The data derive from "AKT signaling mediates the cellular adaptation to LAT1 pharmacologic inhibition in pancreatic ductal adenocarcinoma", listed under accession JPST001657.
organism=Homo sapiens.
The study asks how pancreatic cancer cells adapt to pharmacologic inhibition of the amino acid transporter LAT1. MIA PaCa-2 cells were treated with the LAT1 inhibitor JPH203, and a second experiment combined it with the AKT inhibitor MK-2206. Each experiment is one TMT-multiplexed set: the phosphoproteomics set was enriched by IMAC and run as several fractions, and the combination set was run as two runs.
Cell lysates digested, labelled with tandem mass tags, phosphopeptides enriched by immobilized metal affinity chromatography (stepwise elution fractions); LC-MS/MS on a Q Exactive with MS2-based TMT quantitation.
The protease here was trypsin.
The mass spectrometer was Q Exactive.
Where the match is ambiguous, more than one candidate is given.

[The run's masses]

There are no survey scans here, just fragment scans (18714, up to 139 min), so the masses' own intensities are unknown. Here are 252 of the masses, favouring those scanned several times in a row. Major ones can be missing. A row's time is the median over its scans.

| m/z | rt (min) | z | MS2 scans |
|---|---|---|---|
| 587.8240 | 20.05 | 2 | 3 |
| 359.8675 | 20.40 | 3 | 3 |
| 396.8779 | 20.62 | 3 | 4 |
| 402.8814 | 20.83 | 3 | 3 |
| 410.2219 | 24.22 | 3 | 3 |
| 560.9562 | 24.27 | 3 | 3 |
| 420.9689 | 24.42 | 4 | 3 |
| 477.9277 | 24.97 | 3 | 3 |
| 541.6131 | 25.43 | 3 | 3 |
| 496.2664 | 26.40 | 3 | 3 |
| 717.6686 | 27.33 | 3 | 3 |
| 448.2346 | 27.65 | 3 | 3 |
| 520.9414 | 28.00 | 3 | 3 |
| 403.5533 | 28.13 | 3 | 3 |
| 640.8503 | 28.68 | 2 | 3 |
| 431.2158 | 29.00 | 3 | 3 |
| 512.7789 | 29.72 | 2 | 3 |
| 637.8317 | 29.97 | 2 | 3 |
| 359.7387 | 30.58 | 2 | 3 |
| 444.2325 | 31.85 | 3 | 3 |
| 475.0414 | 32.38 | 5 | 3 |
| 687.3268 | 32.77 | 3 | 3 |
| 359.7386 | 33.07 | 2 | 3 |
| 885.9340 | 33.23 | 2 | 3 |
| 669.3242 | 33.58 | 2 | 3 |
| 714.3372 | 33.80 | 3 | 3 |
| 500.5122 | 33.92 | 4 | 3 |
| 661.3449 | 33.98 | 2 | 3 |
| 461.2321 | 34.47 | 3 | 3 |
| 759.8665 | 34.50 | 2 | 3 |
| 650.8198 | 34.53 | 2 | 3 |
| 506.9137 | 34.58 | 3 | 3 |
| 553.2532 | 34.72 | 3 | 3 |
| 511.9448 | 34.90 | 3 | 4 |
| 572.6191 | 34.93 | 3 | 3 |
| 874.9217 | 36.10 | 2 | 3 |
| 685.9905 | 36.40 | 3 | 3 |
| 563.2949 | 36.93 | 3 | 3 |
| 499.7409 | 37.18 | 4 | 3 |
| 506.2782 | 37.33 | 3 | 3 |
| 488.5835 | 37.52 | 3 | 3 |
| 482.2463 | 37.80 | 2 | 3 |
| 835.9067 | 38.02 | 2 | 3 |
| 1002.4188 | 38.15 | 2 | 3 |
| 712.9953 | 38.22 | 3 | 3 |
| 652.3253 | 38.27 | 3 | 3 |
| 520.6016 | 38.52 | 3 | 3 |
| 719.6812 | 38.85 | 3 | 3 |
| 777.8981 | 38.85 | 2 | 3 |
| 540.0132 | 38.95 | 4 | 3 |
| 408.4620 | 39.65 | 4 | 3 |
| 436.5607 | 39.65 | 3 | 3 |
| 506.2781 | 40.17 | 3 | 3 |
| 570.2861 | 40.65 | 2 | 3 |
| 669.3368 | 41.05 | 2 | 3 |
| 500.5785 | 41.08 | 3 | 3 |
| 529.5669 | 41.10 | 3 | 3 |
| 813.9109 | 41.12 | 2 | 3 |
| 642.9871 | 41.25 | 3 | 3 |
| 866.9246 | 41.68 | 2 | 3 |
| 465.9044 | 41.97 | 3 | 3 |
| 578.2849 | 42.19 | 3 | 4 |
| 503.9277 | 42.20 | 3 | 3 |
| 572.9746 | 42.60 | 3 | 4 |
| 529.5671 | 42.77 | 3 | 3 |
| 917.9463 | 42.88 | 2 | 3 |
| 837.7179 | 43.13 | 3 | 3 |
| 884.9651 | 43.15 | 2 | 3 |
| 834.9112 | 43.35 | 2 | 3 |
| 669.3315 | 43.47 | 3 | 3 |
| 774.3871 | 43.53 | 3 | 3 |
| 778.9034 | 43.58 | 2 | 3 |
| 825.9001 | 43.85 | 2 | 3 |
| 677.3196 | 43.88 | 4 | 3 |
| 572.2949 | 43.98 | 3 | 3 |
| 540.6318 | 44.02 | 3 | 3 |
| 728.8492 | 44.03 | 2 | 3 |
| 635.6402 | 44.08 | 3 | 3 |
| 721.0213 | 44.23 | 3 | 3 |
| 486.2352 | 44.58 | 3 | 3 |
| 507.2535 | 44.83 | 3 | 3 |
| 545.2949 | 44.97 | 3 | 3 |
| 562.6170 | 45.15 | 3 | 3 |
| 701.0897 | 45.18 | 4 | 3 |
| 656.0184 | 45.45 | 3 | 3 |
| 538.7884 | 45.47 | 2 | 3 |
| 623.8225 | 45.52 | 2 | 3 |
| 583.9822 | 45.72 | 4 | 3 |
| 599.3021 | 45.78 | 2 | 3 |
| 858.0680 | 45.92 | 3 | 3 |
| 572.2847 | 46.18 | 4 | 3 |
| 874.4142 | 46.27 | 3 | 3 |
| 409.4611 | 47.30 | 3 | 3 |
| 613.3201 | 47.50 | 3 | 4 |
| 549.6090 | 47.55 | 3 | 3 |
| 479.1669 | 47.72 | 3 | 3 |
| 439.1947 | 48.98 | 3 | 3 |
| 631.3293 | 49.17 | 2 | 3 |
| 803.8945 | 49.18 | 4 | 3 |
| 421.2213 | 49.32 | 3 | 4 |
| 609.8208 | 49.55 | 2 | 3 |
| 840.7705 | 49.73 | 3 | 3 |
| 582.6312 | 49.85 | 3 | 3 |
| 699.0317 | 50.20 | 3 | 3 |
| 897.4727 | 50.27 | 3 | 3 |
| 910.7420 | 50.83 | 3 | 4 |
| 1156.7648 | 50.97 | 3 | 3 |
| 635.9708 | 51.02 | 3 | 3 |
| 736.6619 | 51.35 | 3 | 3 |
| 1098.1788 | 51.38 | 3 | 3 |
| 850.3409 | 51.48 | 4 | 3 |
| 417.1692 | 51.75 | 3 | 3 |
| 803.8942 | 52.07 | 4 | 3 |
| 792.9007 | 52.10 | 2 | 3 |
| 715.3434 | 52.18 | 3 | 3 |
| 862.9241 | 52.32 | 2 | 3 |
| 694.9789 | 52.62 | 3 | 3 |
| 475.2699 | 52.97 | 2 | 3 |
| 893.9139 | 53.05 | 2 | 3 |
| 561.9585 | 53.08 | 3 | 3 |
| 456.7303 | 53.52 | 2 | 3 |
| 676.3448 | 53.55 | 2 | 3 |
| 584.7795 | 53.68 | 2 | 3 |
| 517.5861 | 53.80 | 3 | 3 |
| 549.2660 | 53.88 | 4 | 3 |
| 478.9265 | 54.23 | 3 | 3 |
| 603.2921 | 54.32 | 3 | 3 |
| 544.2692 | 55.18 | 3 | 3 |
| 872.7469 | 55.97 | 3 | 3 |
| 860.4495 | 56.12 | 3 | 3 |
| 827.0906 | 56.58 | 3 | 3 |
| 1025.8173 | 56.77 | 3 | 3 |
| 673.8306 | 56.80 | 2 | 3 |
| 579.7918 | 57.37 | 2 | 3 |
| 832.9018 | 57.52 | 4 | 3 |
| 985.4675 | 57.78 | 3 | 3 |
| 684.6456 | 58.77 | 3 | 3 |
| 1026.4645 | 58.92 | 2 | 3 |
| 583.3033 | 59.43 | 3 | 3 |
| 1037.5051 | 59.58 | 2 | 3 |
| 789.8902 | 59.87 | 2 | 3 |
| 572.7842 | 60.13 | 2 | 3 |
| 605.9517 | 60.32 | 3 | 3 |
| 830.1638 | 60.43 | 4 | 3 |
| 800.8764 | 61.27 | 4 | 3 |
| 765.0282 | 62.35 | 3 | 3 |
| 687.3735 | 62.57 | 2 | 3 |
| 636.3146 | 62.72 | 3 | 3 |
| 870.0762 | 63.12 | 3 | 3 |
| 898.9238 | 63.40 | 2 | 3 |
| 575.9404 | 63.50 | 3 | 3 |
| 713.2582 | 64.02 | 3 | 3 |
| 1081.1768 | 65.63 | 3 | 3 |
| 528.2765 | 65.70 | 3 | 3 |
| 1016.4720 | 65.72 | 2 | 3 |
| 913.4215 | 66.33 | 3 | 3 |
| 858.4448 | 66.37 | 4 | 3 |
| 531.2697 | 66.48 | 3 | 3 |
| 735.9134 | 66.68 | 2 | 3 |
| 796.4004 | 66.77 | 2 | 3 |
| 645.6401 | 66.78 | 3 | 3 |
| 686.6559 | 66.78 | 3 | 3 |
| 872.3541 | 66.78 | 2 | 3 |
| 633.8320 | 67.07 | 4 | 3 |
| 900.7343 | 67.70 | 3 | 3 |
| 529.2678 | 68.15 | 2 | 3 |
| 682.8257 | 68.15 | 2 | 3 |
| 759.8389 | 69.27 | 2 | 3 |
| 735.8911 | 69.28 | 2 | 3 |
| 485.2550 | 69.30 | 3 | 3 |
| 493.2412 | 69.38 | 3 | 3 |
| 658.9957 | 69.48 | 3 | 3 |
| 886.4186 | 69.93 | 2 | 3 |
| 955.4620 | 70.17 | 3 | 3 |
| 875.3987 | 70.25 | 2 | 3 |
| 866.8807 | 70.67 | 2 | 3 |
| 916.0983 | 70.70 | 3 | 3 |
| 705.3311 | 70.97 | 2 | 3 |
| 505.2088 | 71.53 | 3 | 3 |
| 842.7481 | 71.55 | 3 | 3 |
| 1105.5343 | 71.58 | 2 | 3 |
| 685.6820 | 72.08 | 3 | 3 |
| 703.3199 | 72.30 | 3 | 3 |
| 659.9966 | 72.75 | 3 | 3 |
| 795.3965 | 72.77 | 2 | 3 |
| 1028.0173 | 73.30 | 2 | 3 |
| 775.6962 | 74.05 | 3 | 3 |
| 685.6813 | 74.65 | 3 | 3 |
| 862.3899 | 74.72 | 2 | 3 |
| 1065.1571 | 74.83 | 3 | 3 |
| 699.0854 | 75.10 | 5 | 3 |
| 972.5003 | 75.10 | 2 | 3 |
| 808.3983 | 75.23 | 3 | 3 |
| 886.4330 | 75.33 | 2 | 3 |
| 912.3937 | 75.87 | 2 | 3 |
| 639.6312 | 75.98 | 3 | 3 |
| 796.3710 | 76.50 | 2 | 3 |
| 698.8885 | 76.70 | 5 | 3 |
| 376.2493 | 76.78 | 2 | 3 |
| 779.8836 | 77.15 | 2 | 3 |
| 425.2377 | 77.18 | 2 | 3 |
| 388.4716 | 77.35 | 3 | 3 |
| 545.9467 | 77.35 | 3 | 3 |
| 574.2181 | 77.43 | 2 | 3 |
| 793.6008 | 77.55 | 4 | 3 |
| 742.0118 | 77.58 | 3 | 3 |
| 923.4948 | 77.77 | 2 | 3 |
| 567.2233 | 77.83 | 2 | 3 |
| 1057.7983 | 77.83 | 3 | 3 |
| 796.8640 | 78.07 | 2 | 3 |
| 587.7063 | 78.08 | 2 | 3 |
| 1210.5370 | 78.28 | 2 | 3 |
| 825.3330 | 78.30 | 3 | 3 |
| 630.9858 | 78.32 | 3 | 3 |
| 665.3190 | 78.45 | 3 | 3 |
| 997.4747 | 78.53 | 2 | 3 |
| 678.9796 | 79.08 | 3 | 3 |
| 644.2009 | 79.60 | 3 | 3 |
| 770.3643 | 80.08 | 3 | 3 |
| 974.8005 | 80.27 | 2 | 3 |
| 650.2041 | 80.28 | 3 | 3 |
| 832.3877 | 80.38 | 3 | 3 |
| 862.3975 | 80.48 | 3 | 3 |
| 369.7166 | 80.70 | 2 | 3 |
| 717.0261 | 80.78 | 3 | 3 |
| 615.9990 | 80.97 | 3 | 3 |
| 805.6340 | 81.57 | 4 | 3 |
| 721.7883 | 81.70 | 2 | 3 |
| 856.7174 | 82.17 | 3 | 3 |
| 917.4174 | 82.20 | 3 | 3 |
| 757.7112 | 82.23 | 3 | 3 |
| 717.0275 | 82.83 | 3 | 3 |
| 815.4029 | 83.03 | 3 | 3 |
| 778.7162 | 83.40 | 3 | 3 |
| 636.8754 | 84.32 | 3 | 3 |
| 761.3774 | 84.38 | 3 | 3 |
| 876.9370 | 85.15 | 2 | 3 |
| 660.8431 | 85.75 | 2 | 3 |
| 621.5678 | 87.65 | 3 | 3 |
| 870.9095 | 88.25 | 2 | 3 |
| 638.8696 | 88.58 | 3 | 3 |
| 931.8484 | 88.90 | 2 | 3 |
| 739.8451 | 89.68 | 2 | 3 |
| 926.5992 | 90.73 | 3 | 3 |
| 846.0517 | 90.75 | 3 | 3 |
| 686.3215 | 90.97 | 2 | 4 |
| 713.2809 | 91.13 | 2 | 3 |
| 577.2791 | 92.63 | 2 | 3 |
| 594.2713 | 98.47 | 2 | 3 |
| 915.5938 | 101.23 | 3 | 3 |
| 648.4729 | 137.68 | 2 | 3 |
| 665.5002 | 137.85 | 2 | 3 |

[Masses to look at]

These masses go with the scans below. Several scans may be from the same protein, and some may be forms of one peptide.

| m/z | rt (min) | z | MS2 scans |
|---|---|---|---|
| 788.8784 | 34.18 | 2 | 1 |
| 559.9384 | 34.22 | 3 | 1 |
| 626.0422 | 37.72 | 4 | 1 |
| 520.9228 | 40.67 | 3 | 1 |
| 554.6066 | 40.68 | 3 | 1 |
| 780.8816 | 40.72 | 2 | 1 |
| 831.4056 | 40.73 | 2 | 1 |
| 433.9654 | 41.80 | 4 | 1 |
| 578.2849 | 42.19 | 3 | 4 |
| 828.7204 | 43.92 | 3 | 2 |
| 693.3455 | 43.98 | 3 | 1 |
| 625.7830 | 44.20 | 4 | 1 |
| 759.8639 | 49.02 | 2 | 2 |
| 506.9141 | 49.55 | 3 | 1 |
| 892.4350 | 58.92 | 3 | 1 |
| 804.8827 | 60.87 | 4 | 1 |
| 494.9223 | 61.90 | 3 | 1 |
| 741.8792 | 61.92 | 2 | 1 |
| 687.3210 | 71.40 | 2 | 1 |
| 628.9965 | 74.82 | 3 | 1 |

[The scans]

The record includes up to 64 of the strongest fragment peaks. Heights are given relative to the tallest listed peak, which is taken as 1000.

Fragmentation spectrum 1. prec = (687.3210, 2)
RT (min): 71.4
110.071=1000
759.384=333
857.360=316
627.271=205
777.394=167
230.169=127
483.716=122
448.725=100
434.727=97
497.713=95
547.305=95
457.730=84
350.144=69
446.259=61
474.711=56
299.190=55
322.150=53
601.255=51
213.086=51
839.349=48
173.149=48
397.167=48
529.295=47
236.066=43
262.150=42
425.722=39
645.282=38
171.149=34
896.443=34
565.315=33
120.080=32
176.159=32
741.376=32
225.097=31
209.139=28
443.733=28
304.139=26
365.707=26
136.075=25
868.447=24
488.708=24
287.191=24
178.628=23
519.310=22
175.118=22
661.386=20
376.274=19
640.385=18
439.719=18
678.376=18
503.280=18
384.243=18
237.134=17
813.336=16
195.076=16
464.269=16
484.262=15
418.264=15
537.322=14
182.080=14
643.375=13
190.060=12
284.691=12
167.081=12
Annotated peaks:
110.071 → H immonium
759.384 → b5-H3PO4
857.360 → b5
627.271 → b3-H2O
230.169 → intact tag
448.725 → b6-H3PO4 2+
497.713 → b6 2+
547.305 → b3-H3PO4
350.144 → PDH internal
446.259 → b2-H3PO4
213.086 → PD internal
839.349 → b5-H2O
397.167 → b1
645.282 → b3
896.443 → b6-H3PO4
120.080 → F immonium
209.139 → HV-CO internal
136.075 → Y immonium
488.708 → b6-H2O 2+
237.134 → HV internal
182.080 → y1
Assignment: (+229.16)-S(+79.97)FTPDHVVY
Confidence in the match: 0.95
From: Caveolae-associated protein 1 (CAVIN1, Q6NZI2)

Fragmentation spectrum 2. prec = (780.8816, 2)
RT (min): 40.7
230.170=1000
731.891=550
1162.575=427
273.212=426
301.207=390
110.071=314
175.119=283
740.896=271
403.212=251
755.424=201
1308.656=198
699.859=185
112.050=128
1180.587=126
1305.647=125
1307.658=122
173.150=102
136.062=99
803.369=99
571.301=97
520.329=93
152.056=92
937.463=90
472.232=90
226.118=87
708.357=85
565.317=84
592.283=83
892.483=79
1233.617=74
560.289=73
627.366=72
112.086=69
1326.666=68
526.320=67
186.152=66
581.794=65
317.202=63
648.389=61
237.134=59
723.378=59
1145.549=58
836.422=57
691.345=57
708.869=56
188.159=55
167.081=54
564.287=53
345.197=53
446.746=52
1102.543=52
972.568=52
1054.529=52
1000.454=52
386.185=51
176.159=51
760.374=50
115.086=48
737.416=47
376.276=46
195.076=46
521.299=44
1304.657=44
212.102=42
Annotated peaks:
230.170 → intact tag
731.891 → precursor-H3PO4 2+
1162.575 → y10-H3PO4
273.212 → a1
301.207 → b1
110.071 → H immonium
175.119 → y1
403.212 → y3
755.424 → b5
571.301 → y5-H3PO4
937.463 → y8-H3PO4
472.232 → y4-H3PO4
226.118 → PQ internal
708.357 → y6-H3PO4
592.283 → PQTQH internal
892.483 → b6
627.366 → b4
112.086 → R-NH3 immonium
526.320 → b3
581.794 → y10-H3PO4 2+
237.134 → HV internal
836.422 → y7-H3PO4
446.746 → b6 2+
386.185 → y3-NH3
737.416 → b5-H2O
Assignment: (+229.16)-APQTQHVS(+79.97)PMR
Confidence in the match: 0.99
From: Elongation factor 1-delta (EEF1D, P29692)

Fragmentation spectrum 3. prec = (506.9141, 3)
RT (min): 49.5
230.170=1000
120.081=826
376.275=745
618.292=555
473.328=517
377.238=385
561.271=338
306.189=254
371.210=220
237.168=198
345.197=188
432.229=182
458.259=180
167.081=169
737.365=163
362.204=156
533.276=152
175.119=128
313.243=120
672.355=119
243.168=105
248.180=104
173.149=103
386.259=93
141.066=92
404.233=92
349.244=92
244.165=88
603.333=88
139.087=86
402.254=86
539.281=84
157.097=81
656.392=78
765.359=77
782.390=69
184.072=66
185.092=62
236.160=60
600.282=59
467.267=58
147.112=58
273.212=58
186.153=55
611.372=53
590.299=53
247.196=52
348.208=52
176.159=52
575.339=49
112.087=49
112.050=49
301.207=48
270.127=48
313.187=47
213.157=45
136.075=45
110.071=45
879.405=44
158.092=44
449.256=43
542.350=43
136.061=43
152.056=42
Annotated peaks:
230.170 → intact tag
120.081 → F immonium
376.275 → y1
618.292 → b4
473.328 → y2
561.271 → b3
237.168 → y2 2+
345.197 → b1
432.229 → b2
737.365 → a5
533.276 → a3
404.233 → a2
656.392 → y4-H3PO4
765.359 → b5
600.282 → b4-H2O
590.299 → a4
879.405 → b6
542.350 → y3-H3PO4
Assignment: (+229.16)-DSEGFNS(+79.97)PK(+229.16)
Confidence in the match: 0.99
From: Centriolar coiled-coil protein of 110 kDa (CCP110, O43303)

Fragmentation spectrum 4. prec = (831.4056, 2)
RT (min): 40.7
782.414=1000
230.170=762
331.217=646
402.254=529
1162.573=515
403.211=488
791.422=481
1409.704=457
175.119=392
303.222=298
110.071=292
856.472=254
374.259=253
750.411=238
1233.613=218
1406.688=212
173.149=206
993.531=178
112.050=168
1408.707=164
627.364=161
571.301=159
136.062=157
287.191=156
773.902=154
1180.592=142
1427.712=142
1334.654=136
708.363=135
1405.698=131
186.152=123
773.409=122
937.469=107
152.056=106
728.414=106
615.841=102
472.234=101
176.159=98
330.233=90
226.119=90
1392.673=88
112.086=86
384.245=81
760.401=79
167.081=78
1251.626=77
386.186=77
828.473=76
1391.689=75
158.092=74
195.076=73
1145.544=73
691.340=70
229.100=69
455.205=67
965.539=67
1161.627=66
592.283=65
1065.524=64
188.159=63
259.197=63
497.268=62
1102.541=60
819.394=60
Compared with scan 2, the neutral mass is about 101.05 Da heavier. The peaks in common include that scan's y1 and y3. Moved by the same mass: that scan's b1 to 402.254 (b2 here), b3 to 627.364 (b4 here), b4 to 728.414 (b5 here), b5 to 856.472 (b6 here), b6 to 993.531 (b7 here).
Annotated peaks:
782.414 → precursor-H3PO4 2+
230.170 → intact tag
331.217 → b1
402.254 → b2
1162.573 → y10-H3PO4
403.211 → y3
175.119 → y1
303.222 → a1
110.071 → H immonium
856.472 → b6
374.259 → a2
1233.613 → y11-H3PO4
993.531 → b7
627.364 → b4
571.301 → y5-H3PO4
708.363 → y6-H3PO4
937.469 → y8-H3PO4
728.414 → b5
472.234 → y4-H3PO4
226.119 → PQ internal
112.086 → R-NH3 immonium
384.245 → b2-H2O
386.186 → y3-NH3
828.473 → a6
158.092 → y1-NH3
229.100 → PM internal
965.539 → a7
1161.627 → b9-H3PO4
592.283 → PQTQH internal
1065.524 → y9-H3PO4
497.268 → b7 2+
Assignment: (+229.16)-TAPQTQHVS(+79.97)PMR
Confidence in the match: 0.99
From: Elongation factor 1-delta (EEF1D, P29692)

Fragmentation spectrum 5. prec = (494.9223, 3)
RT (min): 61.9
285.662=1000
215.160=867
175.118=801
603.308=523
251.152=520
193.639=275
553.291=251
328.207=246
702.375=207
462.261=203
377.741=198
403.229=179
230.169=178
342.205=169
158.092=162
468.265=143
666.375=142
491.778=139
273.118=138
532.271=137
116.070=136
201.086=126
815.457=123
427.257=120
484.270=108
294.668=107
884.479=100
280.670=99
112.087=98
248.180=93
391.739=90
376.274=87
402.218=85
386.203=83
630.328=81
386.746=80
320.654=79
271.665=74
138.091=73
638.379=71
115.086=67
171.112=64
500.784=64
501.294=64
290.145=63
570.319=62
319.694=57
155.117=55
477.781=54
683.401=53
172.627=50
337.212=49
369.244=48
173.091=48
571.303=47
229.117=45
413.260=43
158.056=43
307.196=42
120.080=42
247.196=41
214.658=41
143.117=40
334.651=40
Annotated peaks:
285.662 → b3-H3PO4 2+
175.118 → y1
603.308 → y5
251.152 → b2 2+
193.639 → b1 2+
702.375 → y6
462.261 → precursor-H3PO4 3+
403.229 → y3
230.169 → intact tag
342.205 → b4-H3PO4 2+
158.092 → y1-NH3
491.778 → b7-H3PO4 2+
273.118 → y2-NH3
532.271 → y4
201.086 → AE internal
815.457 → y7
427.257 → b6-H3PO4 2+
484.270 → b2-NH3
884.479 → y8-H3PO4
112.087 → R-NH3 immonium
391.739 → b5-H3PO4 2+
386.203 → y3-NH3
171.112 → VA internal
501.294 → b2
290.145 → y2
570.319 → b3-H3PO4
683.401 → b4-H3PO4
173.091 → AE-CO internal
229.117 → LD internal
143.117 → VA-CO internal
334.651 → b3 2+
Assignment: (+229.16)-RDS(+79.97)IVAELDR
Confidence in the match: 0.99
From: Coatomer subunit epsilon (COPE, O14579)

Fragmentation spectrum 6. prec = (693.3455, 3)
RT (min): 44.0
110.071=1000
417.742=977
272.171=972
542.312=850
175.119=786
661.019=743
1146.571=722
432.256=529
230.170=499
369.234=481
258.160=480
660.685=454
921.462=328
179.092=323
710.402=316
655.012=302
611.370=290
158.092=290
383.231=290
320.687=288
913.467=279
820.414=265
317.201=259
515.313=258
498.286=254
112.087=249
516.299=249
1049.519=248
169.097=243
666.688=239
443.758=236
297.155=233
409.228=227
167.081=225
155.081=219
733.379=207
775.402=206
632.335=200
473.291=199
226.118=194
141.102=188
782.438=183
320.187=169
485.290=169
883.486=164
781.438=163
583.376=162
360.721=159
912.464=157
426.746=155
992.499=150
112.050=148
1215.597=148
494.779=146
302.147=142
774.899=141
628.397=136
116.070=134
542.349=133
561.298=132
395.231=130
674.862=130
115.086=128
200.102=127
Annotated peaks:
110.071 → H immonium
417.742 → b5-H3PO4 2+
175.119 → y1
661.019 → precursor-H3PO4 3+ 13C
1146.571 → y12
432.256 → y4
230.170 → intact tag
258.160 → b2 2+
660.685 → precursor-H3PO4 3+
921.462 → y9
611.370 → b3-NH3
158.092 → y1-NH3
383.231 → b4 2+
820.414 → y8
515.313 → b2
498.286 → b2-NH3
112.087 → R-NH3 immonium
1049.519 → y11
155.081 → PG internal
733.379 → y7
775.402 → b13-H3PO4 2+ 13C
632.335 → y6
226.118 → PGA internal
992.499 → y10
1215.597 → y13-H3PO4
494.779 → b7-H3PO4 2+
302.147 → y3-NH3
774.899 → b13-H3PO4 2+
628.397 → b3
561.298 → y5
674.862 → b11-H3PO4 2+
Assignment: (+229.16)-ERLHS(+79.97)PGATSTAELGSR
Confidence in the match: 0.99
From: Centrosome-associated protein CEP250 (CEP250, Q9BV73)

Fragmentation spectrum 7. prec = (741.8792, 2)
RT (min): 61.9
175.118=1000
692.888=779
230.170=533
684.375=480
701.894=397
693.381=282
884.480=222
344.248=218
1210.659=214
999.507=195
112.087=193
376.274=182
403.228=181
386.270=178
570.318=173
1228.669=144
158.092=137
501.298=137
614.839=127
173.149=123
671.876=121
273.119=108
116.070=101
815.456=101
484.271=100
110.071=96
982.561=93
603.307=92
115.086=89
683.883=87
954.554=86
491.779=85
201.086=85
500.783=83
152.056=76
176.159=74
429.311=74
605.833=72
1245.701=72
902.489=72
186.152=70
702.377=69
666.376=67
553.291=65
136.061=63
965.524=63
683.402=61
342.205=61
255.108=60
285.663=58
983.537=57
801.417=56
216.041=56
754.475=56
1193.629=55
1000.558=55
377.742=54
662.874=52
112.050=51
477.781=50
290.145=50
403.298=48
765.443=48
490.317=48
The same neutral mass as scan 5, in a different charge state and at about the same time. The peaks in common include scan 5's b2, y1, y2, y3, y5, y6 and y7.
Annotated peaks:
175.118 → y1
692.888 → precursor-H3PO4 2+
230.170 → intact tag
884.480 → y8-H3PO4
1210.659 → b9-H3PO4
999.507 → y9-H3PO4
112.087 → R-NH3 immonium
403.228 → y3
386.270 → b1
570.318 → b3-H3PO4
158.092 → y1-NH3
501.298 → b2
273.119 → y2-NH3
815.456 → y7
484.271 → b2-NH3
603.307 → y5
491.779 → b7-H3PO4 2+
201.086 → AE internal
605.833 → b9-H3PO4 2+
702.377 → y6
683.402 → b4-H3PO4
290.145 → y2
Assignment: (+229.16)-RDS(+79.97)IVAELDR
Confidence in the match: 0.99
From: Coatomer subunit epsilon (COPE, O14579)

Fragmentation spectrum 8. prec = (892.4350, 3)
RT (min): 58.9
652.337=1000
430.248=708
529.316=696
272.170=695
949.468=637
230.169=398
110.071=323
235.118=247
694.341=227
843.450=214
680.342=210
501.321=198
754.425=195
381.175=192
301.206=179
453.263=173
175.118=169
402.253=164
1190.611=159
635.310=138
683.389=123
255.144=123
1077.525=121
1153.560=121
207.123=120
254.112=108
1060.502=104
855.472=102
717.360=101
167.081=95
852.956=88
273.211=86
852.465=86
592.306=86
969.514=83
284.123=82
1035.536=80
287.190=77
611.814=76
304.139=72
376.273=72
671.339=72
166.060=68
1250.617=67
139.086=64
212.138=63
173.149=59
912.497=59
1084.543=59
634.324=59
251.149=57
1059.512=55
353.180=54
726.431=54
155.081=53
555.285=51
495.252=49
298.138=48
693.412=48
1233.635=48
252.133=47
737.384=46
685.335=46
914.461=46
Annotated peaks:
652.337 → y6
430.248 → b2
529.316 → b3
272.170 → y2
949.468 → y9
230.169 → intact tag
110.071 → H immonium
235.118 → PH internal
694.341 → b13-H3PO4 2+
501.321 → a3
754.425 → b6
381.175 → EPPG internal
301.206 → b1
175.118 → y1
402.253 → a2
1190.611 → y11
635.310 → y6-NH3
683.389 → b5
255.144 → y2-NH3
1077.525 → y10
1153.560 → b11-H3PO4
207.123 → PH-CO internal
1060.502 → y10-NH3
855.472 → b7
273.211 → a1
969.514 → b9
284.123 → PGE internal
1250.617 → b12-H3PO4
912.497 → b8
1084.543 → b10
634.324 → y6-H2O
251.149 → HL internal
1059.512 → y10-H2O
726.431 → a6
155.081 → PG internal
555.285 → y5
298.138 → PAE internal
252.133 → PPG internal
Assignment: (+229.16)-AEVPGATGGDS(+79.97)PHLQPAEPPGEPR
Confidence in the match: 0.99
From: Myelin expression factor 2 (MYEF2, Q9P2K5)

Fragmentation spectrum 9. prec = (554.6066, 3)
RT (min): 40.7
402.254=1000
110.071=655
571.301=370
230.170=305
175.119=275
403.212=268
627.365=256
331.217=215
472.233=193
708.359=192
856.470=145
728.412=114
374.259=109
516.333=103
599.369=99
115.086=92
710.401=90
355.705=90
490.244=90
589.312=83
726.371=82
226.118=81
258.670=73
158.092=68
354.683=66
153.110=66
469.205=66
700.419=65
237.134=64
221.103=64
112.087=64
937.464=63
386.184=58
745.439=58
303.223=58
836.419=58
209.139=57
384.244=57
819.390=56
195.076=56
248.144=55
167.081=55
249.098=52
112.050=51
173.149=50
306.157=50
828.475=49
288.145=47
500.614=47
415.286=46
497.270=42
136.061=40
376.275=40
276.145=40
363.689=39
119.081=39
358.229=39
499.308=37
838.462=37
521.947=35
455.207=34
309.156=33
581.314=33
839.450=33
Same neutral mass as scan 4, at another charge and at about the same time. The peaks in common include that scan's b1, b2, b4, b5, b6, b7 2+, y1 and y3.
Annotated peaks:
402.254 → b2
110.071 → H immonium
571.301 → y5-H3PO4
230.170 → intact tag
175.119 → y1
403.212 → y3
627.365 → b4
331.217 → b1
472.233 → y4-H3PO4
708.359 → y6-H3PO4
856.470 → b6
728.412 → b5
374.259 → a2
599.369 → a4
710.401 → b5-H2O
226.118 → PQ internal
158.092 → y1-NH3
354.683 → y6-H3PO4 2+
700.419 → a5
237.134 → HV internal
112.087 → R-NH3 immonium
937.464 → y8-H3PO4
386.184 → y3-NH3
303.223 → a1
836.419 → y7-H3PO4
209.139 → HV-CO internal
384.244 → b2-H2O
306.157 → y2
828.475 → a6
497.270 → b7 2+
499.308 → b3
838.462 → b6-H2O
521.947 → precursor-H3PO4 3+
581.314 → b9-H3PO4 2+
839.450 → b6-NH3
Assignment: (+229.16)-TAPQTQHVS(+79.97)PMR
Confidence in the match: 0.99
From: Elongation factor 1-delta (EEF1D, P29692)

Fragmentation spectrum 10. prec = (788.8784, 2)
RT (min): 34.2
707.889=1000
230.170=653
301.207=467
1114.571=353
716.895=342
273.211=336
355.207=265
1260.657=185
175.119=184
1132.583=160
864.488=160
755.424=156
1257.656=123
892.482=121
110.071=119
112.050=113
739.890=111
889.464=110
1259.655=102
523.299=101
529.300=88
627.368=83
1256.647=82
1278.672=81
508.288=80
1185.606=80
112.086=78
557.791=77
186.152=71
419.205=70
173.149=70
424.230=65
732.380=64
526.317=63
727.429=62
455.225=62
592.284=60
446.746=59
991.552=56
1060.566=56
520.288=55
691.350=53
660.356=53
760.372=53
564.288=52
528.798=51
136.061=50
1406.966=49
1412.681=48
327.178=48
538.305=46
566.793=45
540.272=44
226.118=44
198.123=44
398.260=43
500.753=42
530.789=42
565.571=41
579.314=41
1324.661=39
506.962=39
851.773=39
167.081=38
Against scan 2, this peptide measures about 15.99 Da heavier. Recurring here: scan 2's b1, b3, b4, b5, b6, b6 2+ and y1. Moved by the same mass: that scan's y3 to 419.205.
Annotated peaks:
230.170 → intact tag
301.207 → b1
273.211 → a1
355.207 → y3-CH4SO
175.119 → y1
864.488 → a6
755.424 → b5
892.482 → b6
110.071 → H immonium
739.890 → precursor-H3PO4 2+
627.368 → b4
112.086 → R-NH3 immonium
419.205 → y3
526.317 → b3
727.429 → a5
455.225 → PQTQ internal
592.284 → PQTQH internal
446.746 → b6 2+
991.552 → b7
1060.566 → b8-H3PO4
691.350 → PQTQHV internal
398.260 → b2
530.789 → b8-H3PO4 2+
579.314 → b9-H3PO4 2+
Assignment: (+229.16)-APQTQHVS(+79.97)PM(+15.99)R
Confidence in the match: 0.99
From: Elongation factor 1-delta (EEF1D, P29692)

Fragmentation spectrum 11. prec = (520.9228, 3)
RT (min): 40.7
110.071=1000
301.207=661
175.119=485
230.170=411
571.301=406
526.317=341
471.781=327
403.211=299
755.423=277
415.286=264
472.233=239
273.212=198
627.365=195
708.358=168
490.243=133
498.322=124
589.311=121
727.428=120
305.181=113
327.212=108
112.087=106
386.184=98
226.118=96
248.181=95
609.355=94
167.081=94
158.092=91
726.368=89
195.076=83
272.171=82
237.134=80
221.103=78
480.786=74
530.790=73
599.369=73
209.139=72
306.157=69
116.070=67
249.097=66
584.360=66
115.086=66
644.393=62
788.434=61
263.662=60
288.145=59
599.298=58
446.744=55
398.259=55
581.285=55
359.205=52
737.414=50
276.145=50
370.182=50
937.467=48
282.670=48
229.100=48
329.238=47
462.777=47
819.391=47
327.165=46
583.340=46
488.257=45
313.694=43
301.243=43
The same neutral mass as scan 2, at another charge and at about the same time. Recurring here: scan 2's b1, b3, b4, b5, b6 2+, y1 and y3.
Annotated peaks:
110.071 → H immonium
301.207 → b1
175.119 → y1
230.170 → intact tag
571.301 → y5-H3PO4
526.317 → b3
403.211 → y3
755.423 → b5
472.233 → y4-H3PO4
273.212 → a1
627.365 → b4
708.358 → y6-H3PO4
498.322 → a3
727.428 → a5
112.087 → R-NH3 immonium
386.184 → y3-NH3
226.118 → PQ internal
609.355 → b4-H2O
158.092 → y1-NH3
237.134 → HV internal
530.790 → b8-H3PO4 2+
599.369 → a4
209.139 → HV-CO internal
306.157 → y2
446.744 → b6 2+
398.259 → b2
737.414 → b5-H2O
937.467 → y8-H3PO4
229.100 → PM internal
327.165 → PQT internal
Assignment: (+229.16)-APQTQHVS(+79.97)PMR
Confidence in the match: 0.99
From: Elongation factor 1-delta (EEF1D, P29692)

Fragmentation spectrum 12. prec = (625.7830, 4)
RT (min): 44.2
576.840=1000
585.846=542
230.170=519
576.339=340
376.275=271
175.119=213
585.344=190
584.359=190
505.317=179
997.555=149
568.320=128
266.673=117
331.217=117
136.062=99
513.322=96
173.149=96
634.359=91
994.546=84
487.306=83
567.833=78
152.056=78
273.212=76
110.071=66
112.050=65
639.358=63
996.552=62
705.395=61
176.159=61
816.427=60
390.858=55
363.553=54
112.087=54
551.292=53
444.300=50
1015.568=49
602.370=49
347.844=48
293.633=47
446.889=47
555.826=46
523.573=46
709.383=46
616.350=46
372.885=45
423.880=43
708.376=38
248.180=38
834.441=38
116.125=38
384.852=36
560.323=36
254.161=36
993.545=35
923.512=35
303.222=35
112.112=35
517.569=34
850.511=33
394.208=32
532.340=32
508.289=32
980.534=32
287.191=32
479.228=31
Annotated peaks: nothing assigned
Assignment: no reliable match

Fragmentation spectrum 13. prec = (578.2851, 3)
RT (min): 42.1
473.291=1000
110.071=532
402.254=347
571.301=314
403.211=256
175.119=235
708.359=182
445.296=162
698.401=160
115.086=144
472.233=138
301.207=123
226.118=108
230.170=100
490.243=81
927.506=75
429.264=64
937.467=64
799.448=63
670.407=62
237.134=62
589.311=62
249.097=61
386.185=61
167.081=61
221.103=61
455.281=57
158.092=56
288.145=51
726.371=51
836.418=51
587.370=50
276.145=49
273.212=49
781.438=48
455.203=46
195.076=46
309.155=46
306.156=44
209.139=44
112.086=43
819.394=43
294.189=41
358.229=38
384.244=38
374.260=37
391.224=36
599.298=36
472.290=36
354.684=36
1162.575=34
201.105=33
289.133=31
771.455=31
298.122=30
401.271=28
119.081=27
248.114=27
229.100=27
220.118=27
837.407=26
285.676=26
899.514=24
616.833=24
Compared with scan 9, the neutral mass is about 71.04 Da heavier. Shared peaks include scan 9's y1, y2 and y3. Shifted by that mass: scan 9's b1 to 402.254 (b2 here), b2 to 473.291 (b3 here), b4 to 698.401 (b5 here), b5 to 799.448 (b6 here), b6 to 927.506 (b7 here).
Annotated peaks:
473.291 → b3
110.071 → H immonium
402.254 → b2
571.301 → y5-H3PO4
403.211 → y3
175.119 → y1
708.359 → y6-H3PO4
445.296 → a3
698.401 → b5
472.233 → y4-H3PO4
301.207 → b1
226.118 → PQ internal
230.170 → intact tag
927.506 → b7
937.467 → y8-H3PO4
799.448 → b6
670.407 → a5
237.134 → HV internal
386.185 → y3-NH3
455.281 → b3-H2O
158.092 → y1-NH3
836.418 → y7-H3PO4
273.212 → a1
781.438 → b6-H2O
306.156 → y2
209.139 → HV-CO internal
112.086 → R-NH3 immonium
384.244 → b2-H2O
374.260 → a2
354.684 → y6-H3PO4 2+
1162.575 → y10-H3PO4
201.105 → PM-CO internal
289.133 → y2-NH3
771.455 → a6
229.100 → PM internal
899.514 → a7
616.833 → b10-H3PO4 2+
Assignment: (+229.16)-ATAPQTQHVS(+79.97)PMR
Confidence in the match: 0.99
From: Elongation factor 1-delta (EEF1D, P29692)

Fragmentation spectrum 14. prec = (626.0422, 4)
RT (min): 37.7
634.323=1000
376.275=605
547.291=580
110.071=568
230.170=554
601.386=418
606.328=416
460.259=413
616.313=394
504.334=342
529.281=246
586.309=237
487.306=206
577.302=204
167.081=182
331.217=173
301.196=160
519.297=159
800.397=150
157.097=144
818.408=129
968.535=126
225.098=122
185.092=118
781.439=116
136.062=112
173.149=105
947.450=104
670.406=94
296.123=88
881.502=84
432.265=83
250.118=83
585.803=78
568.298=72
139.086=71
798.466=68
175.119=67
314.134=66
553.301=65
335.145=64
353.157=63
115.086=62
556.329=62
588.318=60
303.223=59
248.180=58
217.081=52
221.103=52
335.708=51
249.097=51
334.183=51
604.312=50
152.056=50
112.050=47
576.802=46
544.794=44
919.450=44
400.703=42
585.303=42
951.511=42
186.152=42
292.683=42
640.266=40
Annotated peaks:
634.323 → b4
376.275 → y1
547.291 → b3
110.071 → H immonium
230.170 → intact tag
601.386 → y3
606.328 → a4
460.259 → b2
616.313 → b4-H2O
504.334 → y2
529.281 → b3-H2O
487.306 → y2-NH3
167.081 → SP-H2O internal
331.217 → b1
301.196 → y3 2+
519.297 → a3
800.397 → b6-H2O
157.097 → SP-CO internal
818.408 → b6
225.098 → HS internal
185.092 → SP internal
947.450 → b7
670.406 → y4-H3PO4
296.123 → PSE-H2O internal
432.265 → a2
585.803 → y8-H3PO4 2+ 13C
798.466 → y5-H3PO4
314.134 → PSE internal
335.145 → SQH-H2O internal
353.157 → SQH internal
303.223 → a1
217.081 → ES internal
335.708 → y4-H3PO4 2+
919.450 → a7
585.303 → y8-H3PO4 2+
292.683 → y3-NH3 2+
Assignment: (+229.16)-TESSPSEASQHSM(+15.99)QS(+79.97)PQK(+229.16) with an M+1 precursor
Confidence in the match: 0.95
From: Sex comb on midleg-like protein 2 (SCML2, Q9UQR0)

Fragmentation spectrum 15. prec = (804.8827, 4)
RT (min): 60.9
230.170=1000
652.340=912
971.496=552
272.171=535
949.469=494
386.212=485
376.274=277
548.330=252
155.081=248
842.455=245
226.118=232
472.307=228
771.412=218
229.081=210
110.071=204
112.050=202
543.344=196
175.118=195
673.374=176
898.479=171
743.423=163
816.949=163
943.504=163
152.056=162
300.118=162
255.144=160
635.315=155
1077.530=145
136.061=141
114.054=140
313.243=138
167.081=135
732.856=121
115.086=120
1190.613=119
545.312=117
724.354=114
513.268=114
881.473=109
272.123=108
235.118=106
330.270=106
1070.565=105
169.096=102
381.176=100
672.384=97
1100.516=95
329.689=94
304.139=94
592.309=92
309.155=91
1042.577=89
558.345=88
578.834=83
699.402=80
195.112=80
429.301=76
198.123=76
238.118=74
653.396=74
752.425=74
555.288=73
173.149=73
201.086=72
Relative to scan 8, the neutral mass is about 541.22 Da heavier. Shared peaks include that scan's y1, y2, y5, y6, y9, y10 and y11.
Annotated peaks:
230.170 → intact tag
652.340 → y6
971.496 → b7
272.171 → y2
949.469 → y9
386.212 → b5 2+
155.081 → PG internal
842.455 → b6
226.118 → QP internal
472.307 → NK(+229.16) internal
771.412 → b5
229.081 → b2
110.071 → H immonium
543.344 → ANK(+229.16) internal
175.118 → y1
743.423 → a5
943.504 → a7
300.118 → b3
255.144 → y2-NH3
635.315 → y6-NH3
1077.530 → y10
114.054 → b1
1190.613 → y11
272.123 → a3
235.118 → PH internal
1070.565 → b8
169.096 → PA internal
381.176 → EPPG internal
672.384 → NK(+229.16)AE internal
1042.577 → a8
558.345 → K(+229.16)AE internal
195.112 → PP internal
429.301 → K(+229.16)A internal
198.123 → QP-CO internal
555.288 → y5
201.086 → a2
Assignment: (+42.01)-ADANK(+229.16)AEVPGATGGDS(+79.97)PHLQPAEPPGEPR
Confidence in the match: 0.80
Other possibilities: (+42.01)-ADANK(+229.16)AEVPGAT(+79.97)GGDSPHLQPAEPPGEPR (prob. 0.20)
The doubt is over which residue is modified.
From: Myelin expression factor 2 (MYEF2, Q9P2K5)

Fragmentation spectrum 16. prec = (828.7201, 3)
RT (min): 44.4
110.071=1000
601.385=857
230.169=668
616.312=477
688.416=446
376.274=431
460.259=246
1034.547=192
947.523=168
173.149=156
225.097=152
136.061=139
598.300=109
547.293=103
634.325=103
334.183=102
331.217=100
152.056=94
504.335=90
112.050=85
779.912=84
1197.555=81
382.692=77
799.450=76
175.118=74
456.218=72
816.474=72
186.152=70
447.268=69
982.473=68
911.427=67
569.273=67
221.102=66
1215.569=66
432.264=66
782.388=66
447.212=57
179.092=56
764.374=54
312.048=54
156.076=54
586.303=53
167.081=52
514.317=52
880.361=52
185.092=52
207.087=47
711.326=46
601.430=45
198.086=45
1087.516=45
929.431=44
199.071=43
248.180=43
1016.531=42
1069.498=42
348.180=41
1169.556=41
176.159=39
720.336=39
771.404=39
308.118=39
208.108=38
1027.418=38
Annotated peaks:
110.071 → H immonium
601.385 → y3
230.169 → intact tag
616.312 → b4-H3PO4
688.416 → y4
376.274 → y1
460.259 → b2
1034.547 → y7
947.523 → y6
225.097 → HS internal
547.293 → b3
331.217 → b1
504.335 → y2
799.450 → y5-NH3
816.474 → y5
1215.569 → b10-H3PO4
432.264 → a2
586.303 → y8 2+
167.081 → PS-H2O internal
880.361 → b6-H2O
185.092 → PS internal
207.087 → HS-H2O internal
1087.516 → b9-H3PO4
929.431 → b7-H3PO4
1016.531 → y7-H2O
720.336 → b12-H3PO4 2+
1027.418 → b7
Assignment: (+229.16)-TESS(+79.97)PSEASQHSMQSPQK(+229.16)
Confidence in the match: 0.65
Other possibilities: (+229.16)-TESSPS(+79.97)EASQHSMQSPQK(+229.16) (prob. 0.30)
The doubt is over which residue is modified.
From: Sex comb on midleg-like protein 2 (SCML2, Q9UQR0)

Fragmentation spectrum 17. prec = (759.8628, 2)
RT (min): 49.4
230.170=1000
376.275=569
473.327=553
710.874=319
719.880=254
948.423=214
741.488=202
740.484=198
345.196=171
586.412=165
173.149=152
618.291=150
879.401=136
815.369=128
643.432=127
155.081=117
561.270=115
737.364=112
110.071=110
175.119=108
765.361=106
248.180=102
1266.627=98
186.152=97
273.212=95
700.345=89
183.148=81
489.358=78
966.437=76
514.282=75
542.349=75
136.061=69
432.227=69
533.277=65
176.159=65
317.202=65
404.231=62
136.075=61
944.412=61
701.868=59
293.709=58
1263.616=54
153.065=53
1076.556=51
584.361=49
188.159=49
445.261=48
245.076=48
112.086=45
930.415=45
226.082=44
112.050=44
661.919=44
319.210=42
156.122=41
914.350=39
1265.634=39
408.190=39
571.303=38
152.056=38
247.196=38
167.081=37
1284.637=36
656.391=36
The same neutral mass as scan 3, at another charge and at about the same time. Shared peaks include scan 3's b1, b2, b3, b4, b5, b6, y1 and y2.
Annotated peaks:
230.170 → intact tag
376.275 → y1
473.327 → y2
710.874 → precursor-H3PO4 2+
948.423 → b7-H3PO4
345.196 → b1
618.291 → b4
879.401 → b6
561.270 → b3
737.364 → a5
765.361 → b5
542.349 → y3-H3PO4
432.227 → b2
533.277 → a3
317.202 → a1
404.231 → a2
1076.556 → y8-H3PO4
656.391 → y4-H3PO4
Assignment: (+229.16)-DSEGFNS(+79.97)PK(+229.16)
Confidence in the match: 0.99
From: Centriolar coiled-coil protein of 110 kDa (CCP110, O43303)

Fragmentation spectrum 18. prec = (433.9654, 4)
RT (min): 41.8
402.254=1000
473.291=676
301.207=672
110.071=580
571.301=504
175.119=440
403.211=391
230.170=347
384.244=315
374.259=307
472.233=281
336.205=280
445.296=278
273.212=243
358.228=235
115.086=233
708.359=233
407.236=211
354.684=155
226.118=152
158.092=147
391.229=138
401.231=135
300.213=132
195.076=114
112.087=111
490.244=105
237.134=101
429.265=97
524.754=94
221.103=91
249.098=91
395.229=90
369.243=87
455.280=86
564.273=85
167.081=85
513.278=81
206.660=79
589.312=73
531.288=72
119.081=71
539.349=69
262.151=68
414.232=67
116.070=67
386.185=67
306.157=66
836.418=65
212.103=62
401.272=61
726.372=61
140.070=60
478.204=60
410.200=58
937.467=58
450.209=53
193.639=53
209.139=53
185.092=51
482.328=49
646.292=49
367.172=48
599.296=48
Same neutral mass as scan 13, at another charge and at about the same time. The peaks in common include scan 13's b1, b2, b3, y1, y2 and y3.
Annotated peaks:
402.254 → b2
473.291 → b3
301.207 → b1
110.071 → H immonium
571.301 → y5-H3PO4
175.119 → y1
403.211 → y3
230.170 → intact tag
384.244 → b2-H2O
374.259 → a2
472.233 → y4-H3PO4
445.296 → a3
273.212 → a1
708.359 → y6-H3PO4
354.684 → y6-H3PO4 2+
226.118 → PQ internal
158.092 → y1-NH3
112.087 → R-NH3 immonium
237.134 → HV internal
455.280 → b3-H2O
386.185 → y3-NH3
306.157 → y2
836.418 → y7-H3PO4
937.467 → y8-H3PO4
209.139 → HV-CO internal
367.172 → TQH internal
Assignment: (+229.16)-ATAPQTQHVS(+79.97)PMR
Confidence in the match: 0.99
From: Elongation factor 1-delta (EEF1D, P29692)

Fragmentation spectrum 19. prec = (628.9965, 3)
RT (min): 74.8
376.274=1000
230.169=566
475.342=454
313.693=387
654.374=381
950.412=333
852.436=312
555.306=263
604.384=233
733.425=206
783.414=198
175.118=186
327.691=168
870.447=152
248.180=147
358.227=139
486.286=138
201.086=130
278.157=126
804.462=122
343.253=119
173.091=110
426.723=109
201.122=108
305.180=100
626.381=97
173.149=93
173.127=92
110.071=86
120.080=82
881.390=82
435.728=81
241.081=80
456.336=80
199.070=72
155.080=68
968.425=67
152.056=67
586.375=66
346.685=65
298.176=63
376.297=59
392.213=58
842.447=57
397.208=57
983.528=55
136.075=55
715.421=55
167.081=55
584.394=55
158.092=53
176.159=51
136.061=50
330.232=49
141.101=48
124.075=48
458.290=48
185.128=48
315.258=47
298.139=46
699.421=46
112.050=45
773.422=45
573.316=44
Annotated peaks:
376.274 → y1
230.169 → intact tag
475.342 → y2
654.374 → b4-H3PO4
950.412 → b6-H2O
555.306 → b3-H3PO4
604.384 → y3
733.425 → y4
783.414 → b5-H3PO4
870.447 → b6-H3PO4
358.227 → b1
486.286 → b2
201.086 → AE internal
804.462 → y5
173.091 → AE-CO internal
201.122 → SL internal
173.127 → SL-CO internal
881.390 → b5
968.425 → b6
586.375 → y3-H2O
983.528 → b7-H3PO4
715.421 → y4-H2O
330.232 → a1
458.290 → a2
185.128 → LA internal
Assignment: (+229.16)-QQS(+79.97)VESLAEEVK(+229.16)
Confidence in the match: 0.99
From: Nesprin-2 (SYNE2, Q8WXH0)

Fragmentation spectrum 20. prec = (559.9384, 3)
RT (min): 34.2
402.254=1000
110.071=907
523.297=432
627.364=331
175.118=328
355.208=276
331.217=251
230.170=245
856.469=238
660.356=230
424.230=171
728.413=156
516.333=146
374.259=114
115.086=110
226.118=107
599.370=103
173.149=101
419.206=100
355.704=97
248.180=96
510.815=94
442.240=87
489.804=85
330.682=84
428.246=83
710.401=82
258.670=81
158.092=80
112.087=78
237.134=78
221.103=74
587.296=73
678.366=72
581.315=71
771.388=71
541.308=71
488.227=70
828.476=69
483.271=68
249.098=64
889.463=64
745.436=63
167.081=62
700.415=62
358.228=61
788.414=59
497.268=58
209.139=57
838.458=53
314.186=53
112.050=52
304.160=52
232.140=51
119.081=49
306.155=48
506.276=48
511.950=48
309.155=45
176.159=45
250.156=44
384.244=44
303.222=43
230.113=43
Relative to scan 9, this peptide measures about 16.00 Da heavier. Recurring here: that scan's b1, b2, b4, b5, b6, b7 2+ and y1. Moved by the same mass: scan 9's y3 to 419.206.
Annotated peaks:
402.254 → b2
110.071 → H immonium
627.364 → b4
175.118 → y1
355.208 → y3-CH4SO
331.217 → b1
230.170 → intact tag
856.469 → b6
728.413 → b5
374.259 → a2
226.118 → PQ internal
599.370 → a4
419.206 → y3
710.401 → b5-H2O
158.092 → y1-NH3
112.087 → R-NH3 immonium
237.134 → HV internal
587.296 → y5-H3PO4
581.315 → b9-H3PO4 2+
488.227 → y4-H3PO4
828.476 → a6
700.415 → a5
497.268 → b7 2+
209.139 → HV-CO internal
838.458 → b6-H2O
384.244 → b2-H2O
303.222 → a1
230.113 → QT internal
Assignment: (+229.16)-TAPQTQHVS(+79.97)PM(+15.99)R
Confidence in the match: 0.99
From: Elongation factor 1-delta (EEF1D, P29692)

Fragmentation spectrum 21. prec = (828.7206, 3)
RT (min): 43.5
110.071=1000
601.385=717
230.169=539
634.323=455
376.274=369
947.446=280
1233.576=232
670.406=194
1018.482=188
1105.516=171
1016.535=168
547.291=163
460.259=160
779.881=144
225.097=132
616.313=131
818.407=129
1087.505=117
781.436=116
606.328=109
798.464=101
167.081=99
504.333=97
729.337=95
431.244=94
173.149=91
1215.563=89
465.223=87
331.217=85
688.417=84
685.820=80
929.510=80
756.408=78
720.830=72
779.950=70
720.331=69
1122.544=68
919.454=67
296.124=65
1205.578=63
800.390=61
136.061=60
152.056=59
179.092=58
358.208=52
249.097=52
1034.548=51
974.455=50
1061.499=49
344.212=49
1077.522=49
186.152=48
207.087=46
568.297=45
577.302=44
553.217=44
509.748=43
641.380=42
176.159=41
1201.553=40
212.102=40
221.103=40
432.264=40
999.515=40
Annotated peaks:
110.071 → H immonium
601.385 → y3
230.169 → intact tag
634.323 → b4
376.274 → y1
947.446 → b7
1233.576 → b10
670.406 → y4-H3PO4
1018.482 → b8
1105.516 → b9
1016.535 → y7-H3PO4
547.291 → b3
460.259 → b2
225.097 → HS internal
616.313 → b4-H2O
818.407 → b6
1087.505 → b9-H2O
606.328 → a4
798.464 → y5-H3PO4
504.333 → y2
729.337 → b12 2+
1215.563 → b10-H2O
331.217 → b1
685.820 → b11 2+
929.510 → y6-H3PO4
720.830 → b12-NH3 2+
720.331 → b12-H2O 2+
919.454 → a7
1205.578 → a10
800.390 → b6-H2O
1077.522 → a9
207.087 → HS-H2O internal
577.302 → y8-H3PO4 2+
432.264 → a2
Assignment: (+229.16)-TESSPSEASQHSMQS(+79.97)PQK(+229.16)
Confidence in the match: 0.95
From: Sex comb on midleg-like protein 2 (SCML2, Q9UQR0)

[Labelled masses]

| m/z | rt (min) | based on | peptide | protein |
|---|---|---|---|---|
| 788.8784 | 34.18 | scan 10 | (+229.16)-APQTQHVS(+79.97)PM(+15.99)R | EEF1D |
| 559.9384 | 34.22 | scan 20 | (+229.16)-TAPQTQHVS(+79.97)PM(+15.99)R | EEF1D |
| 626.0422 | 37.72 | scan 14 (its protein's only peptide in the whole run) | (+229.16)-TESSPSEASQHSM(+15.99)QS(+79.97)PQK(+229.16) with an M+1 precursor | SCML2 (rests on one peptide) |
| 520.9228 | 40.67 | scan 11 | (+229.16)-APQTQHVS(+79.97)PMR | EEF1D |
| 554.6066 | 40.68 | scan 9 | (+229.16)-TAPQTQHVS(+79.97)PMR | EEF1D |
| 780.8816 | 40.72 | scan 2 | (+229.16)-APQTQHVS(+79.97)PMR | EEF1D |
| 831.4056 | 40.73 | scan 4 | (+229.16)-TAPQTQHVS(+79.97)PMR | EEF1D |
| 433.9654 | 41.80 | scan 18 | (+229.16)-ATAPQTQHVS(+79.97)PMR | EEF1D |
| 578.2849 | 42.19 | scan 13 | (+229.16)-ATAPQTQHVS(+79.97)PMR | EEF1D |
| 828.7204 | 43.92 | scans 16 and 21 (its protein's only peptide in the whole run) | (+229.16)-TESSPSEASQHSMQS(+79.97)PQK(+229.16) | SCML2 (rests on one peptide) |
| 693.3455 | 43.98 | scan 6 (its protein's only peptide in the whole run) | (+229.16)-ERLHS(+79.97)PGATSTAELGSR | CEP250 (rests on one peptide) |
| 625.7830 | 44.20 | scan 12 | unknown | - |
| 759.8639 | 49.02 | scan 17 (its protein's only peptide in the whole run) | (+229.16)-DSEGFNS(+79.97)PK(+229.16) | CCP110 (rests on one peptide) |
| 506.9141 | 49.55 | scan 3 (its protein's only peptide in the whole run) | (+229.16)-DSEGFNS(+79.97)PK(+229.16) | CCP110 (rests on one peptide) |
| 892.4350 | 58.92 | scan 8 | (+229.16)-AEVPGATGGDS(+79.97)PHLQPAEPPGEPR | MYEF2 |
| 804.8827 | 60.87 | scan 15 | (+42.01)-ADANK(+229.16)AEVPGATGGDS(+79.97)PHLQPAEPPGEPR (site uncertain) | MYEF2 |
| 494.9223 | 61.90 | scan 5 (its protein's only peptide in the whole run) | (+229.16)-RDS(+79.97)IVAELDR | COPE (rests on one peptide) |
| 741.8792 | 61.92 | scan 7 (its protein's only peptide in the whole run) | (+229.16)-RDS(+79.97)IVAELDR | COPE (rests on one peptide) |
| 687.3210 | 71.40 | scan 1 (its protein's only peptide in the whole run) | (+229.16)-S(+79.97)FTPDHVVY | CAVIN1 (rests on one peptide) |
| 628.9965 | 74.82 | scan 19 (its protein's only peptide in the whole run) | (+229.16)-QQS(+79.97)VESLAEEVK(+229.16) | SYNE2 (rests on one peptide) |

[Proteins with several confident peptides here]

- Scans 2, 4, 9, 10, 11, 13, 18 and 20: 3 peptides of Elongation factor 1-delta (EEF1D, P29692). These scans cover residues 124-136 of its 281 residues.
- Scans 8 and 15: 2 peptides of Myelin expression factor 2 (MYEF2, Q9P2K5). These scans cover residues 2-30 of its 600 residues.